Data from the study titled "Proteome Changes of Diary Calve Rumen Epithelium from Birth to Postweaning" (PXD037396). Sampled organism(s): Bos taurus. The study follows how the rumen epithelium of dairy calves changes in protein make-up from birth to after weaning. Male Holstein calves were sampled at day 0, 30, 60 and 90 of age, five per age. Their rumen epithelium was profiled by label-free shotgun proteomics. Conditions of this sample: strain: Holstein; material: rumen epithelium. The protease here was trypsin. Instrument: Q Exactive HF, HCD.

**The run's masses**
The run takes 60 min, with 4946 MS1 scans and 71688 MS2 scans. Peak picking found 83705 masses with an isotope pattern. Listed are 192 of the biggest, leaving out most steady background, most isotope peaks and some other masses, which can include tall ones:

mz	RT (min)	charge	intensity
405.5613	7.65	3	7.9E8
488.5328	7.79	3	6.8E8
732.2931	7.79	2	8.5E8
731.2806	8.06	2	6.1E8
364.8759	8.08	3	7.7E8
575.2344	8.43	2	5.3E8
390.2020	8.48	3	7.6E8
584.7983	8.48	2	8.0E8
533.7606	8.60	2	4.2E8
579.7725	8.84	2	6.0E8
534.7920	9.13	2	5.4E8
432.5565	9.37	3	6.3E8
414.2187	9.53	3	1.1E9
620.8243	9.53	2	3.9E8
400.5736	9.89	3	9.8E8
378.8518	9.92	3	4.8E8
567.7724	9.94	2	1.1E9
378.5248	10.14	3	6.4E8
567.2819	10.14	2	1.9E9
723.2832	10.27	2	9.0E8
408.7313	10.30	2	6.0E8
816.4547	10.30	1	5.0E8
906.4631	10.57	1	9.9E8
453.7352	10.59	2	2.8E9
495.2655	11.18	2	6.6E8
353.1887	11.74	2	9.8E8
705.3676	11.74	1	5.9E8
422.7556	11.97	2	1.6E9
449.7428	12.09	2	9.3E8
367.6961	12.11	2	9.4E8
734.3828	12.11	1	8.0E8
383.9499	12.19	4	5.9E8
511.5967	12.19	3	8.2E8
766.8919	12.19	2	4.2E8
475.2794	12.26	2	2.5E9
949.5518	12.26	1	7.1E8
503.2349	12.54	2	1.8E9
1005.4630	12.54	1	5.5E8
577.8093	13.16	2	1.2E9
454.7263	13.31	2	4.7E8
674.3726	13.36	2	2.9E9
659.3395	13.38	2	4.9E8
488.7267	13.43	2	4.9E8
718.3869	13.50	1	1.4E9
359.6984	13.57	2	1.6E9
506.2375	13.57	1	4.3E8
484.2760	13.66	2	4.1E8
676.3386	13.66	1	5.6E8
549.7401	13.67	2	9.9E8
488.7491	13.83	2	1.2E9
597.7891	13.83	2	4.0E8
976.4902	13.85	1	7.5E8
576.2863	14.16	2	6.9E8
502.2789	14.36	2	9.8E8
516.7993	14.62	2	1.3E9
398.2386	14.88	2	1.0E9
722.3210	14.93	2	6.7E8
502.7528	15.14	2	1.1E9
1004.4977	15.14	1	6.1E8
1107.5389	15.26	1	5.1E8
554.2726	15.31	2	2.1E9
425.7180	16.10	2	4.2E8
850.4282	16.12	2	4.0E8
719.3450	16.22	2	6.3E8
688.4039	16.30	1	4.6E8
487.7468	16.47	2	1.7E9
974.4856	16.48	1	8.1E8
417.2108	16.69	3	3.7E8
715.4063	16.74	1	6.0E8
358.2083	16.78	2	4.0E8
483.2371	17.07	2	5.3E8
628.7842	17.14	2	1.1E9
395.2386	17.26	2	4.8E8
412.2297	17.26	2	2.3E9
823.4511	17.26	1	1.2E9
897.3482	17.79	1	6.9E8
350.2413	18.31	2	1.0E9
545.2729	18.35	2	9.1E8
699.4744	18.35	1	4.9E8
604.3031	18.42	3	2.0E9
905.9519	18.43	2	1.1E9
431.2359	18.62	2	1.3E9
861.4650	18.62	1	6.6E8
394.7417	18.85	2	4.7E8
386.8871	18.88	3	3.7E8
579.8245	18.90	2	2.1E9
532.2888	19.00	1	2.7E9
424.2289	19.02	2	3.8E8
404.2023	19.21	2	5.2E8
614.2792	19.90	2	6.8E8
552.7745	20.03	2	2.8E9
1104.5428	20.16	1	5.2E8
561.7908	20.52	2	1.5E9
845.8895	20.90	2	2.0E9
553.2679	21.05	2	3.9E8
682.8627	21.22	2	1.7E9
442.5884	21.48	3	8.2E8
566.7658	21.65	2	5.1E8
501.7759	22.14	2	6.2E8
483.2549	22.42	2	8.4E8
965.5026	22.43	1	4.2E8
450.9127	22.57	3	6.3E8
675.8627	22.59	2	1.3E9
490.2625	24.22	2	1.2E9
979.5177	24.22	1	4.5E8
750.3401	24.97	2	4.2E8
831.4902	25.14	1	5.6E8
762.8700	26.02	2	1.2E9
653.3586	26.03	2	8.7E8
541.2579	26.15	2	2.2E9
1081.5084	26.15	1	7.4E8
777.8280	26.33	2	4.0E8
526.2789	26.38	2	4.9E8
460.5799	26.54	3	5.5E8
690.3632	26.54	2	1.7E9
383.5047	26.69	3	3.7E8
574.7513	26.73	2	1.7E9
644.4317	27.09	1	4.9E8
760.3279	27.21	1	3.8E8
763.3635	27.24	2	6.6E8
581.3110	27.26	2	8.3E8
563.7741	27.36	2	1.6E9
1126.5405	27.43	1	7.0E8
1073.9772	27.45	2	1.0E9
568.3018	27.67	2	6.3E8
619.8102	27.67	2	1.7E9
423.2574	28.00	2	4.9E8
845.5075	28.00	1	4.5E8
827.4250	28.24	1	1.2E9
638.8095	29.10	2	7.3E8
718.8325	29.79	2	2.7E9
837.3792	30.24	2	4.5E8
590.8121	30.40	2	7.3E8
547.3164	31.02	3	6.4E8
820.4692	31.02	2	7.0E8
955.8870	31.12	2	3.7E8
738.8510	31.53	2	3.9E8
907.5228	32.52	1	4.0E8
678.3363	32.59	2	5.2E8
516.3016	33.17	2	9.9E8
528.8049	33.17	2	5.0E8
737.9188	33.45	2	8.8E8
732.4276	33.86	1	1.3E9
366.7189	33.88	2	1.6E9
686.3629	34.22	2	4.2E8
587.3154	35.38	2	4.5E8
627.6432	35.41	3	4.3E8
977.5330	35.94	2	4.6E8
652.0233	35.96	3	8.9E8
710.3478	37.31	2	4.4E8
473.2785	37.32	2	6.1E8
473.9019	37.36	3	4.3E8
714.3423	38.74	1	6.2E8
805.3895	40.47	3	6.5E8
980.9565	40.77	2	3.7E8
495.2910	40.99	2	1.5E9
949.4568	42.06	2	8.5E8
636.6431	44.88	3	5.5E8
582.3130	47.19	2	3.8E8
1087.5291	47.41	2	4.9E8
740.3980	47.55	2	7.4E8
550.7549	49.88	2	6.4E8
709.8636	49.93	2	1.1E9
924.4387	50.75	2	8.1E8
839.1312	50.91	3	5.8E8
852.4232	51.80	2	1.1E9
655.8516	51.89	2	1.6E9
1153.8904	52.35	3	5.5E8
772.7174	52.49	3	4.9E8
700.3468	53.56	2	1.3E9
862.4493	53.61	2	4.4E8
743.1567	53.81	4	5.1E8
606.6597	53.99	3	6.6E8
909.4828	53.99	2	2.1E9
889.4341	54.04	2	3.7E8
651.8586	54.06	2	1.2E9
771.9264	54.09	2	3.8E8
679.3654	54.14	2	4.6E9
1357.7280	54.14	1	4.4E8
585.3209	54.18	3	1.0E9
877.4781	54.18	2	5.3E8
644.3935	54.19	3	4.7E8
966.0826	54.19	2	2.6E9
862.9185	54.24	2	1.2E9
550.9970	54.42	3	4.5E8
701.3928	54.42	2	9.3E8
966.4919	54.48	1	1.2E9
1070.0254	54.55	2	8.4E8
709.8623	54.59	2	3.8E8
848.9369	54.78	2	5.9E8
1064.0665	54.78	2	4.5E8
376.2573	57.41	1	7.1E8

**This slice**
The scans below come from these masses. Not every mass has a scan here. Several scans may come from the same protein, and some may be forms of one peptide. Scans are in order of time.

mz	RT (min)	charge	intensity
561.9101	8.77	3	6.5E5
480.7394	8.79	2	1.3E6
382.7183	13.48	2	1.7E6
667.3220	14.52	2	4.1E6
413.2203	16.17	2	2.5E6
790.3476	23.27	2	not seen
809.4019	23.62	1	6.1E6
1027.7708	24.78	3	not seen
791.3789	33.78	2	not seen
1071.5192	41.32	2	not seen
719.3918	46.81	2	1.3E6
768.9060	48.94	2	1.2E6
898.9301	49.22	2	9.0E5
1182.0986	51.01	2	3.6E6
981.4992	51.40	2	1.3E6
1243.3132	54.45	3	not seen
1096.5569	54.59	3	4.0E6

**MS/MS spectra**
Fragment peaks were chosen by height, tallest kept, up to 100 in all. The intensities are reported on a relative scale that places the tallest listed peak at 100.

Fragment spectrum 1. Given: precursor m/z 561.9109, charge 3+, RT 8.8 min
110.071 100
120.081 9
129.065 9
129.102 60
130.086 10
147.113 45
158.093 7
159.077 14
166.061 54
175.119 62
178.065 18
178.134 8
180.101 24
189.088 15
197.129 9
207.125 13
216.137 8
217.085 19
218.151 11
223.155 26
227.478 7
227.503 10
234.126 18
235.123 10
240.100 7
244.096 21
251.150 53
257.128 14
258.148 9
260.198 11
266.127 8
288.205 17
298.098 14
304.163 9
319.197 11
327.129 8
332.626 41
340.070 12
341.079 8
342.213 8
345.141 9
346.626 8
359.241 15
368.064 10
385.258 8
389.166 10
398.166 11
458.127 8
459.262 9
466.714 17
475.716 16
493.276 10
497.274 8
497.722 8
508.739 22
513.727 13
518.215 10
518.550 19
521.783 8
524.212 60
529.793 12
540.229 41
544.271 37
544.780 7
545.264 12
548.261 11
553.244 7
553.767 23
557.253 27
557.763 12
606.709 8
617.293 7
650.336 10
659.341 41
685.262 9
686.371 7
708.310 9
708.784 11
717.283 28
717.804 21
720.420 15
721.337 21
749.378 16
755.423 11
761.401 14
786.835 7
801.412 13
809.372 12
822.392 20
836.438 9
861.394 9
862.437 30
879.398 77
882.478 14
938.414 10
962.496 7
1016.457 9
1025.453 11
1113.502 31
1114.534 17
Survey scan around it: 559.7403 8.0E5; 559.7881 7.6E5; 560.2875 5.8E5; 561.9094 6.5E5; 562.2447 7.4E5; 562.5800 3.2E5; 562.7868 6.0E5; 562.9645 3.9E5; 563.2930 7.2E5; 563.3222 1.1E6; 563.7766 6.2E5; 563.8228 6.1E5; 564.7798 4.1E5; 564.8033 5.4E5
Peak identities:
m/z 175.119: y1
m/z 359.241: y3
m/z 721.337: y6
m/z 822.392: y7
m/z 879.398: y8
m/z 1016.457: y9
m/z 508.739: y9++
m/z 1113.502: y10
m/z 557.253: y10++
m/z 717.283: y12++
m/z 524.212: y13+++
m/z 251.150: b2
m/z 158.093: y1-NH3
m/z 342.213: y3-NH3
m/z 861.394: y8-H2O
m/z 548.261: y10-H2O++
m/z 708.784: y12-NH3++
m/z 223.155: a2
m/z 458.127: internal HC(cam)C(cam)
m/z 110.071: imm. H
Proposed sequence: IHC(cam)C(cam)PHGTSC(cam)DLAR
Assignment confidence: 99%
Close rivals: none close

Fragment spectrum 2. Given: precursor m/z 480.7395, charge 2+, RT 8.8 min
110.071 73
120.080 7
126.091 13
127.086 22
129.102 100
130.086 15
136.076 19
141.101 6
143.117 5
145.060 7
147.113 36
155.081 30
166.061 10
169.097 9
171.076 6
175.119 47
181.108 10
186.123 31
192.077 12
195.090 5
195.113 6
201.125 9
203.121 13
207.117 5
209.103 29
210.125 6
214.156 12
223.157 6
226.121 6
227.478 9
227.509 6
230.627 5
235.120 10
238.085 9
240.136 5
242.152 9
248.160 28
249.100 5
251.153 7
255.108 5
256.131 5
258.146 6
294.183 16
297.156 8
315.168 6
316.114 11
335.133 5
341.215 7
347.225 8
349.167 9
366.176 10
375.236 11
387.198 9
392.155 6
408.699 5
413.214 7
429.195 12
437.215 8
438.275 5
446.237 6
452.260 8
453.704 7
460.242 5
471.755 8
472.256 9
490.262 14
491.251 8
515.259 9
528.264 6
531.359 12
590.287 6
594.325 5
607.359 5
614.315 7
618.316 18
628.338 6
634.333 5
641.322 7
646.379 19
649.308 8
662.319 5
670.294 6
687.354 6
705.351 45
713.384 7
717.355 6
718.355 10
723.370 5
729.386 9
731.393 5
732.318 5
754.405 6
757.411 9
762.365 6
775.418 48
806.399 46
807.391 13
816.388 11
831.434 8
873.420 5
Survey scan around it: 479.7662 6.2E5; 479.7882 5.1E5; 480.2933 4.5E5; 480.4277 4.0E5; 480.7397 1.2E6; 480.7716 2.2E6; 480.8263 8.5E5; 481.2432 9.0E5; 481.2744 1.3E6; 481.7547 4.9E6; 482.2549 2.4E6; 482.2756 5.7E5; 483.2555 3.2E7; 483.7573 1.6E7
Peak identities:
m/z 175.119: y1
m/z 375.236: y3
m/z 490.262: y4
m/z 618.316: y5
m/z 705.351: y6
m/z 806.399: y7
m/z 155.081: b2
m/z 256.131: b3
m/z 472.256: y4-H2O
m/z 127.086: a2
Proposed sequence: GPTSQDSIR
Assignment confidence: 99%
Close rivals: none close
Further peaks fit a co-eluting peptide: GKEDALVTK, 2+, precursor 480.77. Ions: y1 147.113, b2 186.123, y2 248.160, b3 315.168, b6 614.315, y6 646.379, b7 713.384, y7 775.418

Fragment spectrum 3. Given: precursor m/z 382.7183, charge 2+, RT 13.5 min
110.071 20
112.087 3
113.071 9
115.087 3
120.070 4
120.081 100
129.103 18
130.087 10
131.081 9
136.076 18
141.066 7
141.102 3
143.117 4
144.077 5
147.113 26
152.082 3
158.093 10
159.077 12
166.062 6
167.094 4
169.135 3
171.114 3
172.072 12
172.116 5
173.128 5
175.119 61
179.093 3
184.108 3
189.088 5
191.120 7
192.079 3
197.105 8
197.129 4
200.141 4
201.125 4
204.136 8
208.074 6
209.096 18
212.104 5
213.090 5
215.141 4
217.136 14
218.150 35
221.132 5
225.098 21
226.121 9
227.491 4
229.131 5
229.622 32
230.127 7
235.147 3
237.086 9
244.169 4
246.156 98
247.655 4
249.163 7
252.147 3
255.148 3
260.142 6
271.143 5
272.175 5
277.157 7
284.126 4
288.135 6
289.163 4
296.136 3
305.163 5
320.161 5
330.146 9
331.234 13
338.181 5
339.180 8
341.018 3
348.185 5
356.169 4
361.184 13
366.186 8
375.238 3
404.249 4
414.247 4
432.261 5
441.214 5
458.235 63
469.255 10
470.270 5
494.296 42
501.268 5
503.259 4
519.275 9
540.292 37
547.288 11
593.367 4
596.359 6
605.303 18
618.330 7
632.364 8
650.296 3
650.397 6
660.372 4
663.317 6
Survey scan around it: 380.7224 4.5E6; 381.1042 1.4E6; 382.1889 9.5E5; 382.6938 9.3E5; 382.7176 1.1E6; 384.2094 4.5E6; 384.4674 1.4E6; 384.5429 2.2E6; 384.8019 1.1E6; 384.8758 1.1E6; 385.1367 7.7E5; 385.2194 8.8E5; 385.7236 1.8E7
Peak identities:
m/z 147.113: y1
m/z 218.150: y2
m/z 331.234: y3
m/z 494.296: y4
m/z 247.655: y4++
m/z 593.367: y5
m/z 650.397: y6
m/z 172.072: b2
m/z 271.143: b3
m/z 547.288: b5
m/z 618.330: b6
m/z 129.103: y1-H2O
m/z 130.087: y1-NH3
m/z 200.141: y2-H2O
m/z 201.125: y2-NH3
m/z 144.077: a2
m/z 136.076: imm. Y
Proposed sequence: NGVYLAK
Assignment confidence: 99%
Close rivals: none close

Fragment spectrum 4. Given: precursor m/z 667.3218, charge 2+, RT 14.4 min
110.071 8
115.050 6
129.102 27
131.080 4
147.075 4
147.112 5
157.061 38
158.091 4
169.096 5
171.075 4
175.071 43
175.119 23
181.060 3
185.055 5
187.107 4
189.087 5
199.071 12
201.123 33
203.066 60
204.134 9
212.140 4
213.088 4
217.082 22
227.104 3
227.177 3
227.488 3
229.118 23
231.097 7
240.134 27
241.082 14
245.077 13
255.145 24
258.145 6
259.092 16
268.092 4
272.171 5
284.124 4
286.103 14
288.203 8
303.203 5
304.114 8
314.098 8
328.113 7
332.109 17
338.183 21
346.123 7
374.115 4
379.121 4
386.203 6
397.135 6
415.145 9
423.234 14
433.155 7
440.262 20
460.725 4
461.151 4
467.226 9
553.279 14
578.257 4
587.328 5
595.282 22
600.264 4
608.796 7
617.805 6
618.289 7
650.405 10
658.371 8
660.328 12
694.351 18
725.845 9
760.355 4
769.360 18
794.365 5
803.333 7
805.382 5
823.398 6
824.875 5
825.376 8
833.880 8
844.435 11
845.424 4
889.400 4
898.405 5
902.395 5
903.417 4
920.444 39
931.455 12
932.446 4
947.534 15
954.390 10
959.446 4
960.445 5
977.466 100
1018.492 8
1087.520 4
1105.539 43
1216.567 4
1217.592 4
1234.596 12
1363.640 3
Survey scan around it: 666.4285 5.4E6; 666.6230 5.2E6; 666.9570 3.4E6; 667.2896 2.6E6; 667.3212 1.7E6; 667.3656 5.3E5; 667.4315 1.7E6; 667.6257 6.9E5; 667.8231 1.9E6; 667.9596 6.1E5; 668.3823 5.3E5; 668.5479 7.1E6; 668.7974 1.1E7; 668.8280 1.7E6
Peak identities: none
Proposed sequence: none found

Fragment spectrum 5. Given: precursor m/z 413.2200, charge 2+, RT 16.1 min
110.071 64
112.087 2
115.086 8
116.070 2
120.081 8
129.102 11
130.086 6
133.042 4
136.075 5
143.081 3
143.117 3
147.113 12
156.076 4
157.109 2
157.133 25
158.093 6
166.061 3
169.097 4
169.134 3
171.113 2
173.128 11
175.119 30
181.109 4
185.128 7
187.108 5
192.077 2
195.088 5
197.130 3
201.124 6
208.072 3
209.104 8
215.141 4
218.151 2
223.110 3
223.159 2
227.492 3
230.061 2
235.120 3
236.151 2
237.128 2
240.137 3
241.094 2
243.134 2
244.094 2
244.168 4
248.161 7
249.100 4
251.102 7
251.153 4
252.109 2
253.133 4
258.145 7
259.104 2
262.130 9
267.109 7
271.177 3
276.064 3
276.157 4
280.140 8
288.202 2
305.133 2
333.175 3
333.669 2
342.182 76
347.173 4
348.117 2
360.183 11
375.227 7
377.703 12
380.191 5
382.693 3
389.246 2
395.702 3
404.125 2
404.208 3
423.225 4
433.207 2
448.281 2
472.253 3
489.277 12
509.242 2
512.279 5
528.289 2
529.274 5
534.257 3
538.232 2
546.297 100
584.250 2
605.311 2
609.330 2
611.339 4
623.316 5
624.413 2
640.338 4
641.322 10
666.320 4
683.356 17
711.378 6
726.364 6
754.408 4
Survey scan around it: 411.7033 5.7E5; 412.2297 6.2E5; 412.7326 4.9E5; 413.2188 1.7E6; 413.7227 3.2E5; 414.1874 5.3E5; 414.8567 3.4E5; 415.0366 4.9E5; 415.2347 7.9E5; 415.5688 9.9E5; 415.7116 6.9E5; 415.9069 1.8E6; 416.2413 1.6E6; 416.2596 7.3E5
Peak identities:
m/z 175.119: y1
m/z 288.202: y2
m/z 546.297: y5
m/z 377.703: y7++
m/z 209.104: b2
m/z 280.140: b3
m/z 538.232: b6
m/z 157.109: y1-H2O
m/z 158.093: y1-NH3
m/z 271.177: y2-NH3
m/z 528.289: y5-H2O
m/z 529.274: y5-NH3
m/z 262.130: b3-H2O
m/z 181.109: a2
m/z 404.208: precursor-H2O++
m/z 241.094: internal NGS-H2O
m/z 258.145: internal GSI
m/z 259.104: internal NGS
m/z 110.071: imm. H
m/z 112.087: imm. R-NH3
Proposed sequence: AHANGSIR
Assignment confidence: 95%
Close rivals: none close

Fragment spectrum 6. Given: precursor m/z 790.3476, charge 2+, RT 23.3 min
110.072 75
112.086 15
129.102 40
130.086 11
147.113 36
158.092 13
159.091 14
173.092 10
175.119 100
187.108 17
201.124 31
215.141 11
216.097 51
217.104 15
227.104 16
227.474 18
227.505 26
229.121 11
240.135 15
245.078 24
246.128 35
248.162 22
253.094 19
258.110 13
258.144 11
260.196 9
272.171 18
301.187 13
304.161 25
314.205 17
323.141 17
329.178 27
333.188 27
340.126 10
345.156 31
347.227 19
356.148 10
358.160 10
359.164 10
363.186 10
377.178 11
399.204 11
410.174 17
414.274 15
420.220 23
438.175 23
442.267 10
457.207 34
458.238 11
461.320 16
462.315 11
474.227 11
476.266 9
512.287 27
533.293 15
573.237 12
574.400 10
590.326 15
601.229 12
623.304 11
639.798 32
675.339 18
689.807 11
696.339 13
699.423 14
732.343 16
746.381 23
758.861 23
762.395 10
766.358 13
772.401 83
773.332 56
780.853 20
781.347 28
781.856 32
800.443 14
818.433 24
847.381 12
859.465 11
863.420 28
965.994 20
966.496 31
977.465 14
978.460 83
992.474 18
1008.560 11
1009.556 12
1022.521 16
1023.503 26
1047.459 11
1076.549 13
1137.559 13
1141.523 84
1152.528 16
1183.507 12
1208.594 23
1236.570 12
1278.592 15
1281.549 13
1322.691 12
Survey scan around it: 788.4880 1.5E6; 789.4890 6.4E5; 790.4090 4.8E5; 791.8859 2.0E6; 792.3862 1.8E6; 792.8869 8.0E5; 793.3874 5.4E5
Peak identities:
m/z 175.119: y1
m/z 766.358: y5
m/z 863.420: y6
m/z 977.465: y7
m/z 1236.570: y9
m/z 245.078: b2
m/z 158.092: y1-NH3
m/z 781.347: precursor-H2O++
m/z 110.072: imm. H
m/z 112.086: imm. R-NH3
m/z 781.856: precursor-H2O++ M+1
Proposed sequence: DEVC(cam)VNPYHYQR
Assignment confidence: 65%
Close rivals: none close

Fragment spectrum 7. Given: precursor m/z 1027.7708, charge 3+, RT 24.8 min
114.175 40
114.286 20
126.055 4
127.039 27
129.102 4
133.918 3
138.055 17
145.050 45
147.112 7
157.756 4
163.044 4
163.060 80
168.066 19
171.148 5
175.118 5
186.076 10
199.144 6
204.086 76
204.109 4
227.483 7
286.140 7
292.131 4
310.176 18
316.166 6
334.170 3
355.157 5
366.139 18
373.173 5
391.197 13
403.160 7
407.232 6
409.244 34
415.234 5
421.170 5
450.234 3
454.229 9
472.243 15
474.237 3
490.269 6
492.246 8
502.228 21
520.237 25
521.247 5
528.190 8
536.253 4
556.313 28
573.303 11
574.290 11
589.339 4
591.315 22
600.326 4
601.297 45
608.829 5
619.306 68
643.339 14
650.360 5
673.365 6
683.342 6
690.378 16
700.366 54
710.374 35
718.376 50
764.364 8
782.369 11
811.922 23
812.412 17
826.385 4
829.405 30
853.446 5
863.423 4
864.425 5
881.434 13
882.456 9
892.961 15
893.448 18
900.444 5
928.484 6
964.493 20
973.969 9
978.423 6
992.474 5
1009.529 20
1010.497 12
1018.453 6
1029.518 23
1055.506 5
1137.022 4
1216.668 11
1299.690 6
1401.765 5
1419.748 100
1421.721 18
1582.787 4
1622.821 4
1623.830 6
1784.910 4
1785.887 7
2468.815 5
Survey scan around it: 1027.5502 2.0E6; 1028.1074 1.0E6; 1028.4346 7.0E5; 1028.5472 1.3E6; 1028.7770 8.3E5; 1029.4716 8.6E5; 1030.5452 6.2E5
Peak identities: none
Proposed sequence: no confident match

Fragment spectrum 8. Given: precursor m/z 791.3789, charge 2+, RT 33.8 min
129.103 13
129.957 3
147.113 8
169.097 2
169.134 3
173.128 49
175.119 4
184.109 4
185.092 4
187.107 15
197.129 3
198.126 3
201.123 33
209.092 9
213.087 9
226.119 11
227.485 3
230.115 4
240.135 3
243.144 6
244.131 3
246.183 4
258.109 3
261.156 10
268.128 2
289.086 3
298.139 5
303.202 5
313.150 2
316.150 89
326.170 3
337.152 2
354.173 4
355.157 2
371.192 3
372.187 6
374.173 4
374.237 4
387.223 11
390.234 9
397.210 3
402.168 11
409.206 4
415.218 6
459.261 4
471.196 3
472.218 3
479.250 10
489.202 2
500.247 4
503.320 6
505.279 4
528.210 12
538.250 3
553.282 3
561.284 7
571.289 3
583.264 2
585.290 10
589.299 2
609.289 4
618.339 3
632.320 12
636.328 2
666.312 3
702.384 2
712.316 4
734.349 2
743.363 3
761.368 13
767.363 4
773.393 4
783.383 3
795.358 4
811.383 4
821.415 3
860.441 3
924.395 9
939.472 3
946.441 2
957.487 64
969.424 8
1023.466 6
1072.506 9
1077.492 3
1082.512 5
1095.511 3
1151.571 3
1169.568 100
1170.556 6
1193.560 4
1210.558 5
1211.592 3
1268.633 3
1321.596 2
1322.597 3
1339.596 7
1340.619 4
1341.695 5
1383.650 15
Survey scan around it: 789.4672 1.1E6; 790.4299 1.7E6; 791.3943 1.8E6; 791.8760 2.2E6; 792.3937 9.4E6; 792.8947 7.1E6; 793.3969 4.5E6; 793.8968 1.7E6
Peak identities:
m/z 147.113: y1
m/z 261.156: y2
m/z 374.237: y3
m/z 505.279: y4
m/z 636.328: y5
m/z 767.363: y6
m/z 969.424: y8
m/z 1082.512: y9
m/z 1210.558: y10
m/z 1339.596: y11
m/z 734.349: y12++
m/z 243.144: b2
m/z 372.187: b3
m/z 500.247: b4
m/z 946.441: b8
m/z 1321.596: b11
m/z 129.103: y1-H2O
m/z 244.131: y2-NH3
m/z 1193.560: y10-NH3
m/z 1322.597: y11-NH3
m/z 226.119: b2-NH3
m/z 354.173: b3-H2O
m/z 355.157: b3-NH3
Proposed sequence: NKEQLSDMMMLNK
Assignment confidence: 90%
Close rivals: none close

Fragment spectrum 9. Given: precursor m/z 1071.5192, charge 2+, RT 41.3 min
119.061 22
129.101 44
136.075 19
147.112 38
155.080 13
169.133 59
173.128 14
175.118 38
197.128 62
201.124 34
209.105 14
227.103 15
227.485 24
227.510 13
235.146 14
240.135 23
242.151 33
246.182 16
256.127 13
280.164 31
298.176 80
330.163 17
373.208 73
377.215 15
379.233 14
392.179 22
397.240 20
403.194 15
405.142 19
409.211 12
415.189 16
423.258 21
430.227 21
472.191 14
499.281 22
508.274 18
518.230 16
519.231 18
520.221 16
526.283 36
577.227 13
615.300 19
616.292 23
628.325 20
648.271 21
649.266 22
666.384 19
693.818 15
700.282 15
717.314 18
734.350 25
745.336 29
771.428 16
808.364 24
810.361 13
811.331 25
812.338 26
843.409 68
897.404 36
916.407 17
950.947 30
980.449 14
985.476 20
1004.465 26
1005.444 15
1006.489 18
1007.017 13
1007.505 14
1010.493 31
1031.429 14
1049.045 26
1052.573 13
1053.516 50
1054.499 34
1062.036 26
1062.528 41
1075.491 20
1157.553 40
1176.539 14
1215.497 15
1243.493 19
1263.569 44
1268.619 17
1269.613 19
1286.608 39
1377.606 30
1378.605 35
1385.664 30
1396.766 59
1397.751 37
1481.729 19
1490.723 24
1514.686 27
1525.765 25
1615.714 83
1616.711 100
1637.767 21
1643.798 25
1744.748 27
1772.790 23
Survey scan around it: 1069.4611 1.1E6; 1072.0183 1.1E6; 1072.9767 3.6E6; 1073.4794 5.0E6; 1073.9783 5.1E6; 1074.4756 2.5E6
Peak identities:
m/z 147.112: y1
m/z 246.182: y2
m/z 377.215: y3
m/z 734.350: y6
m/z 897.404: y7
m/z 1010.493: y8
m/z 1157.553: y9
m/z 1286.608: y10
m/z 1385.664: y11
m/z 1514.686: y12
m/z 1772.790: y14
m/z 950.947: y15++
m/z 242.151: b2
m/z 499.281: b4
m/z 628.325: b5
m/z 985.476: b8
m/z 129.101: y1-H2O
m/z 717.314: y6-NH3
m/z 1062.528: precursor-H2O++
m/z 136.075: imm. Y
Proposed sequence: LQKEEEVEFLYNENMVK
Assignment confidence: 99%
Close rivals: none close

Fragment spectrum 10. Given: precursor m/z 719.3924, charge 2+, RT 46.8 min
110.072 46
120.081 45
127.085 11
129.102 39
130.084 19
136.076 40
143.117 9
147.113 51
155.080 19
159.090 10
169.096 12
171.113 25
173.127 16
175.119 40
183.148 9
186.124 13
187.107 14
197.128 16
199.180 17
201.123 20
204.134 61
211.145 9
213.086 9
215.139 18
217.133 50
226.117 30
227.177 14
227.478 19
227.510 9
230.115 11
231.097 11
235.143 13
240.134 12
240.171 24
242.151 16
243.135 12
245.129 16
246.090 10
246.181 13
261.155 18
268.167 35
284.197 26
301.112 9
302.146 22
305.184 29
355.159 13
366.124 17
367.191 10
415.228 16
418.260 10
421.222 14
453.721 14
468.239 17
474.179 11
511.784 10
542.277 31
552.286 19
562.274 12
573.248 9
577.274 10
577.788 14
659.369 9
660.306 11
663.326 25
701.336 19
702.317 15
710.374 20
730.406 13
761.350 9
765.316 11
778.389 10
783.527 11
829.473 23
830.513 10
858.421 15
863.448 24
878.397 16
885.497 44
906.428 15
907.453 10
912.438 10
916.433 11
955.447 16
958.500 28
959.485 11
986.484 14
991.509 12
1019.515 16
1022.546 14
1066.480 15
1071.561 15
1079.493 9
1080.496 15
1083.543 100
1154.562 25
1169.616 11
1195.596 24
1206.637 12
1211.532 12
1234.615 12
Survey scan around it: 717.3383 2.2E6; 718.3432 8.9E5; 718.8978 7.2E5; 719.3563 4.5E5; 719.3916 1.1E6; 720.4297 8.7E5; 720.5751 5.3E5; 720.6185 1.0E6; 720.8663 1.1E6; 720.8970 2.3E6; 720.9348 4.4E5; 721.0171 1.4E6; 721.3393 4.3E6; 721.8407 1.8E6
Peak identities:
m/z 147.113: y1
m/z 204.134: y2
m/z 367.191: y3
m/z 858.421: y7
m/z 986.484: y8
m/z 1083.543: y9
m/z 542.277: y9++
m/z 1154.562: y10
m/z 577.788: y10++
m/z 171.113: b2
m/z 284.197: b3
m/z 958.500: b9
m/z 1071.561: b10
m/z 129.102: y1-H2O
m/z 130.084: y1-NH3
m/z 186.124: y2-H2O
m/z 187.107: y2-NH3
m/z 143.117: a2
m/z 710.374: precursor-H2O++
m/z 242.151: internal GLA
m/z 136.076: imm. Y
Proposed sequence: LGLAPQIQDLYGK with a sodium ion in place of a proton (+21.982 Da) (unlocalised)
Assignment confidence: 90%
Close rivals: none close

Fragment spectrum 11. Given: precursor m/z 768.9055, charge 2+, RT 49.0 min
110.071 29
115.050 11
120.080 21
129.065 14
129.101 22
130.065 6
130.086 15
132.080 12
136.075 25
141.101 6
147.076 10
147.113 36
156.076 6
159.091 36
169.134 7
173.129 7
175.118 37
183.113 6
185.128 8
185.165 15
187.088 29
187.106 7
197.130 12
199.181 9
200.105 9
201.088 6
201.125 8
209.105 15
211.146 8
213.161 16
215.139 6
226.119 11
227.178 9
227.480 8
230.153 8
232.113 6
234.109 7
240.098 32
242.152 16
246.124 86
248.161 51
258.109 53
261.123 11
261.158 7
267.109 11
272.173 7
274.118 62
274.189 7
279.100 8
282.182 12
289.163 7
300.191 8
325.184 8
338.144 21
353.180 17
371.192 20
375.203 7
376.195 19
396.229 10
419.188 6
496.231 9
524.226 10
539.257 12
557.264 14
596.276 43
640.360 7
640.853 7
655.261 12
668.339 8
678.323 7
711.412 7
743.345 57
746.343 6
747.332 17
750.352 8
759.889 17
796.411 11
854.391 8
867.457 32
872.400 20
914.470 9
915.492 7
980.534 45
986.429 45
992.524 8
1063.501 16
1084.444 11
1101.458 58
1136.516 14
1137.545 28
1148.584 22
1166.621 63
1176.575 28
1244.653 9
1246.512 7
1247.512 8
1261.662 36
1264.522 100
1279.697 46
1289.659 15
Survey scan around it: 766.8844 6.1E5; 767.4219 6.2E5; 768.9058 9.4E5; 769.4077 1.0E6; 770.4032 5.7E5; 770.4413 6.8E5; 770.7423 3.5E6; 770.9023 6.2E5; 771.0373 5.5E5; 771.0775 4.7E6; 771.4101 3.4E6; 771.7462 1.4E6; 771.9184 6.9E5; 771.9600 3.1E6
Peak identities:
m/z 147.113: y1
m/z 248.161: y2
m/z 796.411: y7
m/z 867.457: y8
m/z 980.534: y9
m/z 1166.621: y10
m/z 1279.697: y11
m/z 640.360: y11++
m/z 258.109: b2
m/z 371.192: b3
m/z 557.264: b4
m/z 1063.501: b9
m/z 1176.575: b10
m/z 1289.659: b11
m/z 129.101: y1-H2O
m/z 130.086: y1-NH3
m/z 230.153: y2-H2O
m/z 240.098: b2-H2O
m/z 353.180: b3-H2O
m/z 539.257: b4-H2O
m/z 1261.662: a11
m/z 759.889: precursor-H2O++
m/z 159.091: imm. W
Proposed sequence: EQLWLANEGLITK with a sodium ion in place of a proton (+21.982 Da); the site is not settled
Assignment confidence: 90%
Close rivals: none close

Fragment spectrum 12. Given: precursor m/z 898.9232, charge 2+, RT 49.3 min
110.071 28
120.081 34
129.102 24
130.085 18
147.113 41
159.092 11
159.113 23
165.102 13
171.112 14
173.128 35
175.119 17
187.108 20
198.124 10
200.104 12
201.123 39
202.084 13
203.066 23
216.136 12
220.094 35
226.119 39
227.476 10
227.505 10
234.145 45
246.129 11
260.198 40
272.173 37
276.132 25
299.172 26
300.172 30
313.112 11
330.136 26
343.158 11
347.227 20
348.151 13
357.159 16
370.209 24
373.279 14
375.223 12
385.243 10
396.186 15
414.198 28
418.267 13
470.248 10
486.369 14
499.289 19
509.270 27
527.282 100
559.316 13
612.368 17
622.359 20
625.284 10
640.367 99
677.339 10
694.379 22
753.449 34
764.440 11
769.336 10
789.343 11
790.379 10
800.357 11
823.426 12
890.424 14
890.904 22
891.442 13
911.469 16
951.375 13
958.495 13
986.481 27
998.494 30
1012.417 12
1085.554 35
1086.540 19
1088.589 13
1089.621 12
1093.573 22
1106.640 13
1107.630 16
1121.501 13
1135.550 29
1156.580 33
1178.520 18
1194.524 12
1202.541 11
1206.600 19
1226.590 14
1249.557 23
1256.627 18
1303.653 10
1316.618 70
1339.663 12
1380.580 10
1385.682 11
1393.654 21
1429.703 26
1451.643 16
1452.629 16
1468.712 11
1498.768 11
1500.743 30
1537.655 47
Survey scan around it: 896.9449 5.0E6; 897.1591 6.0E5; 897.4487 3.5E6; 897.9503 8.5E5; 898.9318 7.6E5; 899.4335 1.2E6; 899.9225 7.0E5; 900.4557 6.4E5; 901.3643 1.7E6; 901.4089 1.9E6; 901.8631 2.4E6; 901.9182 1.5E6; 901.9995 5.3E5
Peak identities:
m/z 147.113: y1
m/z 260.198: y2
m/z 375.223: y3
m/z 1226.590: y10
m/z 1339.663: y11
m/z 202.084: b2
m/z 330.136: b3
m/z 951.375: b8
m/z 1178.520: b10
m/z 1537.655: b13
m/z 129.102: y1-H2O
m/z 130.085: y1-NH3
m/z 313.112: b3-NH3
m/z 890.424: precursor-NH3++
Proposed sequence: SNQQLENDLNLMDIK with a sodium ion in place of a proton (+21.982 Da); the site is not settled
Assignment confidence: 40%
Close rivals: none close

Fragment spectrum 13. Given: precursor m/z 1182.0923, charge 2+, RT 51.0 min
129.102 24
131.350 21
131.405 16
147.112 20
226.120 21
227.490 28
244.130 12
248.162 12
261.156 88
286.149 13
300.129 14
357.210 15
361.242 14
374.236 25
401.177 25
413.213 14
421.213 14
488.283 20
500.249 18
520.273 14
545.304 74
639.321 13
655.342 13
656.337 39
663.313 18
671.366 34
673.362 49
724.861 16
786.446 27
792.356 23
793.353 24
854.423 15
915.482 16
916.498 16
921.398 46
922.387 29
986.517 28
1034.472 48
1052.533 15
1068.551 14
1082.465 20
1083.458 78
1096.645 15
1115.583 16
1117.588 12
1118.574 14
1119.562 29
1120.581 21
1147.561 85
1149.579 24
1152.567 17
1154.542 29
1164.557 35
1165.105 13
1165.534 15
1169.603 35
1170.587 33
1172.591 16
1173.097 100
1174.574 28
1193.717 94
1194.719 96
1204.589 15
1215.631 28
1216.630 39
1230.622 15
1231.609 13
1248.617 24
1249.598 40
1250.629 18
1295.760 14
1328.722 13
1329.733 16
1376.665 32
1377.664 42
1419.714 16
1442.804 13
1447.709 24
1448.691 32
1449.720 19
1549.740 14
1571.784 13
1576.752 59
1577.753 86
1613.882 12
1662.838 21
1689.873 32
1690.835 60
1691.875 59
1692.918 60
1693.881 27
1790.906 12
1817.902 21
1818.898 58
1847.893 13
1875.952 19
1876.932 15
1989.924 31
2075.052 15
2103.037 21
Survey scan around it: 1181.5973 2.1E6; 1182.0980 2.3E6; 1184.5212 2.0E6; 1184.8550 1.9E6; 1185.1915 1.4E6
Peak identities:
m/z 147.112: y1
m/z 261.156: y2
m/z 374.236: y3
m/z 488.283: y4
m/z 545.304: y5
m/z 673.362: y6
m/z 786.446: y7
m/z 915.482: y8
m/z 986.517: y9
m/z 1215.631: y11
m/z 1328.722: y12
m/z 286.149: b2
m/z 401.177: b3
m/z 500.249: b4
m/z 663.313: b5
m/z 792.356: b6
m/z 921.398: b7
m/z 1034.472: b8
m/z 1147.561: b9
m/z 1248.617: b10
m/z 1376.665: b11
m/z 1447.709: b12
m/z 1576.752: b13
m/z 1817.902: b15
m/z 129.102: y1-H2O
m/z 244.130: y2-NH3
m/z 357.210: y3-NH3
m/z 656.337: y6-NH3
m/z 1230.622: b10-H2O
m/z 1119.562: a9
m/z 1419.714: a12
m/z 1172.591: precursor-H2O++
m/z 1173.097: precursor-NH3++
m/z 300.129: internal QGN
m/z 413.213: internal IQGN
m/z 793.353: b6 M+1
m/z 1216.630: y11 M+1
m/z 1329.733: y12 M+1
m/z 1377.664: b11 M+1
m/z 1577.753: b13 M+1
m/z 1818.898: b15 M+1
Proposed sequence: ERDVYEELLTQAEIQGNINK at M+1
Assignment confidence: 50%
Close rivals: ERDVYEELLTQ(deam)AEIQGNINK 40%

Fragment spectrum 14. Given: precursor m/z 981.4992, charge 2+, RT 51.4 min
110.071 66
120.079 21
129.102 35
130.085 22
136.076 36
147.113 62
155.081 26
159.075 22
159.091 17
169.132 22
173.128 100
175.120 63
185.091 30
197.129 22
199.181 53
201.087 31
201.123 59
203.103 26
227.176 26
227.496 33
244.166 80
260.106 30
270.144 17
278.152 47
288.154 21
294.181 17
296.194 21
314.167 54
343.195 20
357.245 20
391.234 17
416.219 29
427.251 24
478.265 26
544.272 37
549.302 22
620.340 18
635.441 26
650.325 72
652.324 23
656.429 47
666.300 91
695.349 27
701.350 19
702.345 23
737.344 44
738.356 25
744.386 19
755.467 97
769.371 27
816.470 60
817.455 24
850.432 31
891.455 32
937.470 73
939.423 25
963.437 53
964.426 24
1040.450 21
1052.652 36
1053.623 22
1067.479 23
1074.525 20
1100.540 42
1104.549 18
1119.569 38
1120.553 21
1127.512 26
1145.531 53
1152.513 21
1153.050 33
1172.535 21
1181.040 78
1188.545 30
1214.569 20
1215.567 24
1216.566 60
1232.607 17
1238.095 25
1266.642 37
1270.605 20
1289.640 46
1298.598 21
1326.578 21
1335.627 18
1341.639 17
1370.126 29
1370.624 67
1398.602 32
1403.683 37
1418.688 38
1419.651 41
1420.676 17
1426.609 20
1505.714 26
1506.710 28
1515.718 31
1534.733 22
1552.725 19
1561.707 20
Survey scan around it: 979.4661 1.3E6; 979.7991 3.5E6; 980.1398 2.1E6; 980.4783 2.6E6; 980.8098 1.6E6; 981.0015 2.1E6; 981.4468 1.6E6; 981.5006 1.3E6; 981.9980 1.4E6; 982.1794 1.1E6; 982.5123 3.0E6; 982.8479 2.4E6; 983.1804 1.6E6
Peak identities:
m/z 147.113: y1
m/z 278.152: y2
m/z 391.234: y3
m/z 478.265: y4
m/z 549.302: y5
m/z 620.340: y6
m/z 816.470: y8
m/z 1119.569: y11
m/z 1266.642: y12
m/z 1403.683: y13
m/z 702.345: y13++
m/z 1534.733: y14
m/z 201.087: b2
m/z 314.167: b3
m/z 427.251: b4
m/z 695.349: b6
m/z 1145.531: b10
m/z 1341.639: b12
m/z 129.102: y1-H2O
m/z 130.085: y1-NH3
m/z 1127.512: b10-H2O
m/z 1552.725: b15-H2O
m/z 343.195: internal AASI
m/z 110.071: imm. H
m/z 120.079: imm. F
Proposed sequence: EAILMHFSTDPVAASIMK at M+1
Assignment confidence: 99%
Close rivals: none close

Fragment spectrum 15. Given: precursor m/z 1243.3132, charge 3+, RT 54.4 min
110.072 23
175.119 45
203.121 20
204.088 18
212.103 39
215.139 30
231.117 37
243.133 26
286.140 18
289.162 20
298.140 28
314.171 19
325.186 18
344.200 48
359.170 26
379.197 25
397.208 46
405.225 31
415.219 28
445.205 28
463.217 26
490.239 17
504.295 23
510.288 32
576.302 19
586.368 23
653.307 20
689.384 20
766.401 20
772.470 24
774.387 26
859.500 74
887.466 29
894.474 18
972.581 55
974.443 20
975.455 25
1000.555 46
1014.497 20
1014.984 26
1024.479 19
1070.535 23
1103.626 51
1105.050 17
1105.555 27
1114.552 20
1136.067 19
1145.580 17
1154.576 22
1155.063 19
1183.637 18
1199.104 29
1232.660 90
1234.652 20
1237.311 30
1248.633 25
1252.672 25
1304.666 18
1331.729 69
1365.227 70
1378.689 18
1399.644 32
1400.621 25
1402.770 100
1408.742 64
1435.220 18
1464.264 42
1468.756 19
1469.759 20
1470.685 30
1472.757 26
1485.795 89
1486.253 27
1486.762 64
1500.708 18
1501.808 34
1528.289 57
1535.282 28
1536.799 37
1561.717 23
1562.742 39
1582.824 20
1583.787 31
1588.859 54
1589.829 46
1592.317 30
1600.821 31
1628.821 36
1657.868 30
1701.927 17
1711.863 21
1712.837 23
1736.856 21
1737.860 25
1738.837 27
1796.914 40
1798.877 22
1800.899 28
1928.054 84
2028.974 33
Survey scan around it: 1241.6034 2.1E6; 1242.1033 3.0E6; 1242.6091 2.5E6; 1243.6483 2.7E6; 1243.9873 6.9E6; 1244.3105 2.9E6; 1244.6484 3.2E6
Peak identities:
m/z 175.119: y1
m/z 289.162: y2
m/z 586.368: y5
m/z 772.470: y7
m/z 859.500: y8
m/z 972.581: y9
m/z 1103.626: y10
m/z 1232.660: y11
m/z 1331.729: y12
m/z 1402.770: y13
m/z 1588.859: y15
m/z 1928.054: y18
m/z 1183.637: y22++
m/z 1365.227: y25++
m/z 1408.742: y26++
m/z 1472.757: y27++
m/z 1536.799: y28++
m/z 1600.821: y29++
m/z 243.133: b2
m/z 314.171: b3
m/z 415.219: b4
m/z 1800.899: b16
m/z 1070.535: b19++
m/z 1199.104: b22++
m/z 1248.633: b23++
m/z 1378.689: b25++
m/z 1435.220: b26++
m/z 1464.264: y27-NH3++
m/z 1528.289: y28-NH3++
m/z 1592.317: y29-NH3++
m/z 397.208: b4-H2O
m/z 510.288: b5-H2O
m/z 766.401: b7-H2O
m/z 894.474: b8-H2O
m/z 1105.050: b20-H2O++
m/z 1105.555: b20-NH3++
m/z 1154.576: b21-H2O++
m/z 1155.063: b21-NH3++
m/z 1304.666: b24-NH3++
m/z 1711.863: b32-NH3++
m/z 215.139: a2
m/z 1237.311: precursor-H2O+++
m/z 110.072: imm. H
Proposed sequence: ELATLQQQSPEHSLTHPELSVAVEMLSSVALINR
Assignment confidence: 99%
Close rivals: none close

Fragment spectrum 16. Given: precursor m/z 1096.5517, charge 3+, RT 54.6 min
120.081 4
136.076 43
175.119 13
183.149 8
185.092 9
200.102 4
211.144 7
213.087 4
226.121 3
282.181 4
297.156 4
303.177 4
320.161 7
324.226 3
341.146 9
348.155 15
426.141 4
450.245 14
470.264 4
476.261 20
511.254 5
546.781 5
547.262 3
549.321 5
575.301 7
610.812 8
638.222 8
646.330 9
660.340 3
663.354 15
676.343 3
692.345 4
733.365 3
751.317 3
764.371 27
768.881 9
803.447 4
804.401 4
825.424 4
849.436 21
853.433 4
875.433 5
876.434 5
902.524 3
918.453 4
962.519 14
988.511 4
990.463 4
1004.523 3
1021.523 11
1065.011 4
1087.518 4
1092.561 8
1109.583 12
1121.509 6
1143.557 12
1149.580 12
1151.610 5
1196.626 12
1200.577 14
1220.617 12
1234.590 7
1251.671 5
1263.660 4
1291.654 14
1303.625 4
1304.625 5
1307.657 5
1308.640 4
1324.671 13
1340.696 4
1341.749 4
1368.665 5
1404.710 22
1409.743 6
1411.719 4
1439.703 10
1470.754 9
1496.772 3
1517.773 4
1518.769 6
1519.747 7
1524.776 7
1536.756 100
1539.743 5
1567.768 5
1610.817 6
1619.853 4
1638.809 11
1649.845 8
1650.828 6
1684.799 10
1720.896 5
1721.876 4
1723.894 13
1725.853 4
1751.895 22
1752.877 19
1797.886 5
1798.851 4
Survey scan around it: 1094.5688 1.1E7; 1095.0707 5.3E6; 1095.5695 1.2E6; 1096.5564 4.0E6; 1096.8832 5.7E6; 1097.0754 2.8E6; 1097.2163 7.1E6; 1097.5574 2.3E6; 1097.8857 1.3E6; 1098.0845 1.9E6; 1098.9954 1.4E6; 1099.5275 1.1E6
Peak identities:
m/z 175.119: y1
m/z 303.177: y2
m/z 450.245: y3
m/z 549.321: y4
m/z 663.354: y5
m/z 849.436: y6
m/z 962.519: y7
m/z 1109.583: y8
m/z 1196.626: y9
m/z 1324.671: y10
m/z 1536.756: y12
m/z 768.881: y12++
m/z 1649.845: y13
m/z 825.424: y13++
m/z 1720.896: y14
m/z 1340.696: y26++
m/z 1470.754: y28++
m/z 185.092: b2
m/z 348.155: b3
m/z 764.371: b6
m/z 918.453: b8
m/z 1143.557: b11
m/z 1200.577: b12
m/z 1368.665: b14
m/z 1439.703: b15
m/z 1567.768: b17
m/z 1638.809: b18
m/z 1751.895: b19
m/z 876.434: b19++
m/z 646.330: y5-NH3
m/z 1092.561: y8-NH3
m/z 546.781: y8-NH3++
m/z 1307.657: y10-NH3
m/z 1518.769: y12-H2O
m/z 1519.747: y12-NH3
m/z 1304.625: b26-NH3++
m/z 320.161: a3
m/z 1723.894: a19
m/z 183.149: internal LP-CO
m/z 200.102: internal AAG
m/z 211.144: internal LP
m/z 213.087: internal PD
m/z 282.181: internal ALP
m/z 297.156: internal AGPA
m/z 341.146: internal PDQ
m/z 547.262: internal WNVF
m/z 120.081: imm. F
m/z 136.076: imm. Y
Proposed sequence: (ac)-AAYPYRPGPGAGPAAGAALPDQSFLWNVFQR
Assignment confidence: 99%
Close rivals: none close

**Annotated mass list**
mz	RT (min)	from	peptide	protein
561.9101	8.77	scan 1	IHC(cam)C(cam)PHGTSC(cam)DLAR	GRN
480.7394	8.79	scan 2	GPTSQDSIR	UBXN6
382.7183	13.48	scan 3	NGVYLAK	IQGAP1
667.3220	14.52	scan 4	no label	-
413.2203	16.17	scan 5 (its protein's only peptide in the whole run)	AHANGSIR	Low-density lipoprotein receptor-related protein 1B (F1MKZ6) (rests on one peptide)
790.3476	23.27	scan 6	DEVC(cam)VNPYHYQR (uncertain)	SMAD2, if the peptide is right
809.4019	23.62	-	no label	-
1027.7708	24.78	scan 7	no label	-
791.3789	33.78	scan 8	NKEQLSDMMMLNK	IQGAP1
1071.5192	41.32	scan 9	LQKEEEVEFLYNENMVK	IARS1
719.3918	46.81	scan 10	LGLAPQIQDLYGK with a sodium ion in place of a proton (+21.982 Da) (unlocalised)	IQGAP1
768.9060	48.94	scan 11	EQLWLANEGLITK + a sodium ion in place of a proton (+21.982 Da) (site open)	IQGAP1
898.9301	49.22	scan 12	SNQQLENDLNLMDIK plus a sodium ion in place of a proton (+21.982 Da), site not determined (only a guess)	IQGAP1, if the peptide is right
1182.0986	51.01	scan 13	ERDVYEELLTQAEIQGNINK at M+1 (uncertain)	IQGAP1
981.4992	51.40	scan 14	EAILMHFSTDPVAASIMK at M+1	UBXN6
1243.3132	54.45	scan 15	ELATLQQQSPEHSLTHPELSVAVEMLSSVALINR	IQGAP1
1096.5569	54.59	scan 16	(ac)-AAYPYRPGPGAGPAAGAALPDQSFLWNVFQR	PDCD6

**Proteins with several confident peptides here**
- Scans 2 and 14: 2 peptides of UBX domain-containing protein 6 (UBXN6, Q2KIJ6). These scans cover residues 72-80 and 143-160 of its 441 residues.
- Scans 3, 8, 10, 11, 13 and 15: 6 peptides of Ras GTPase-activating-like protein IQGAP1 (IQGAP1, A0A3Q1MIB0). These scans cover residues 74-80, 162-174, 283-302, 432-465, 739-751 and 941-953 of its 1657 residues. Scan 12 may belong here too.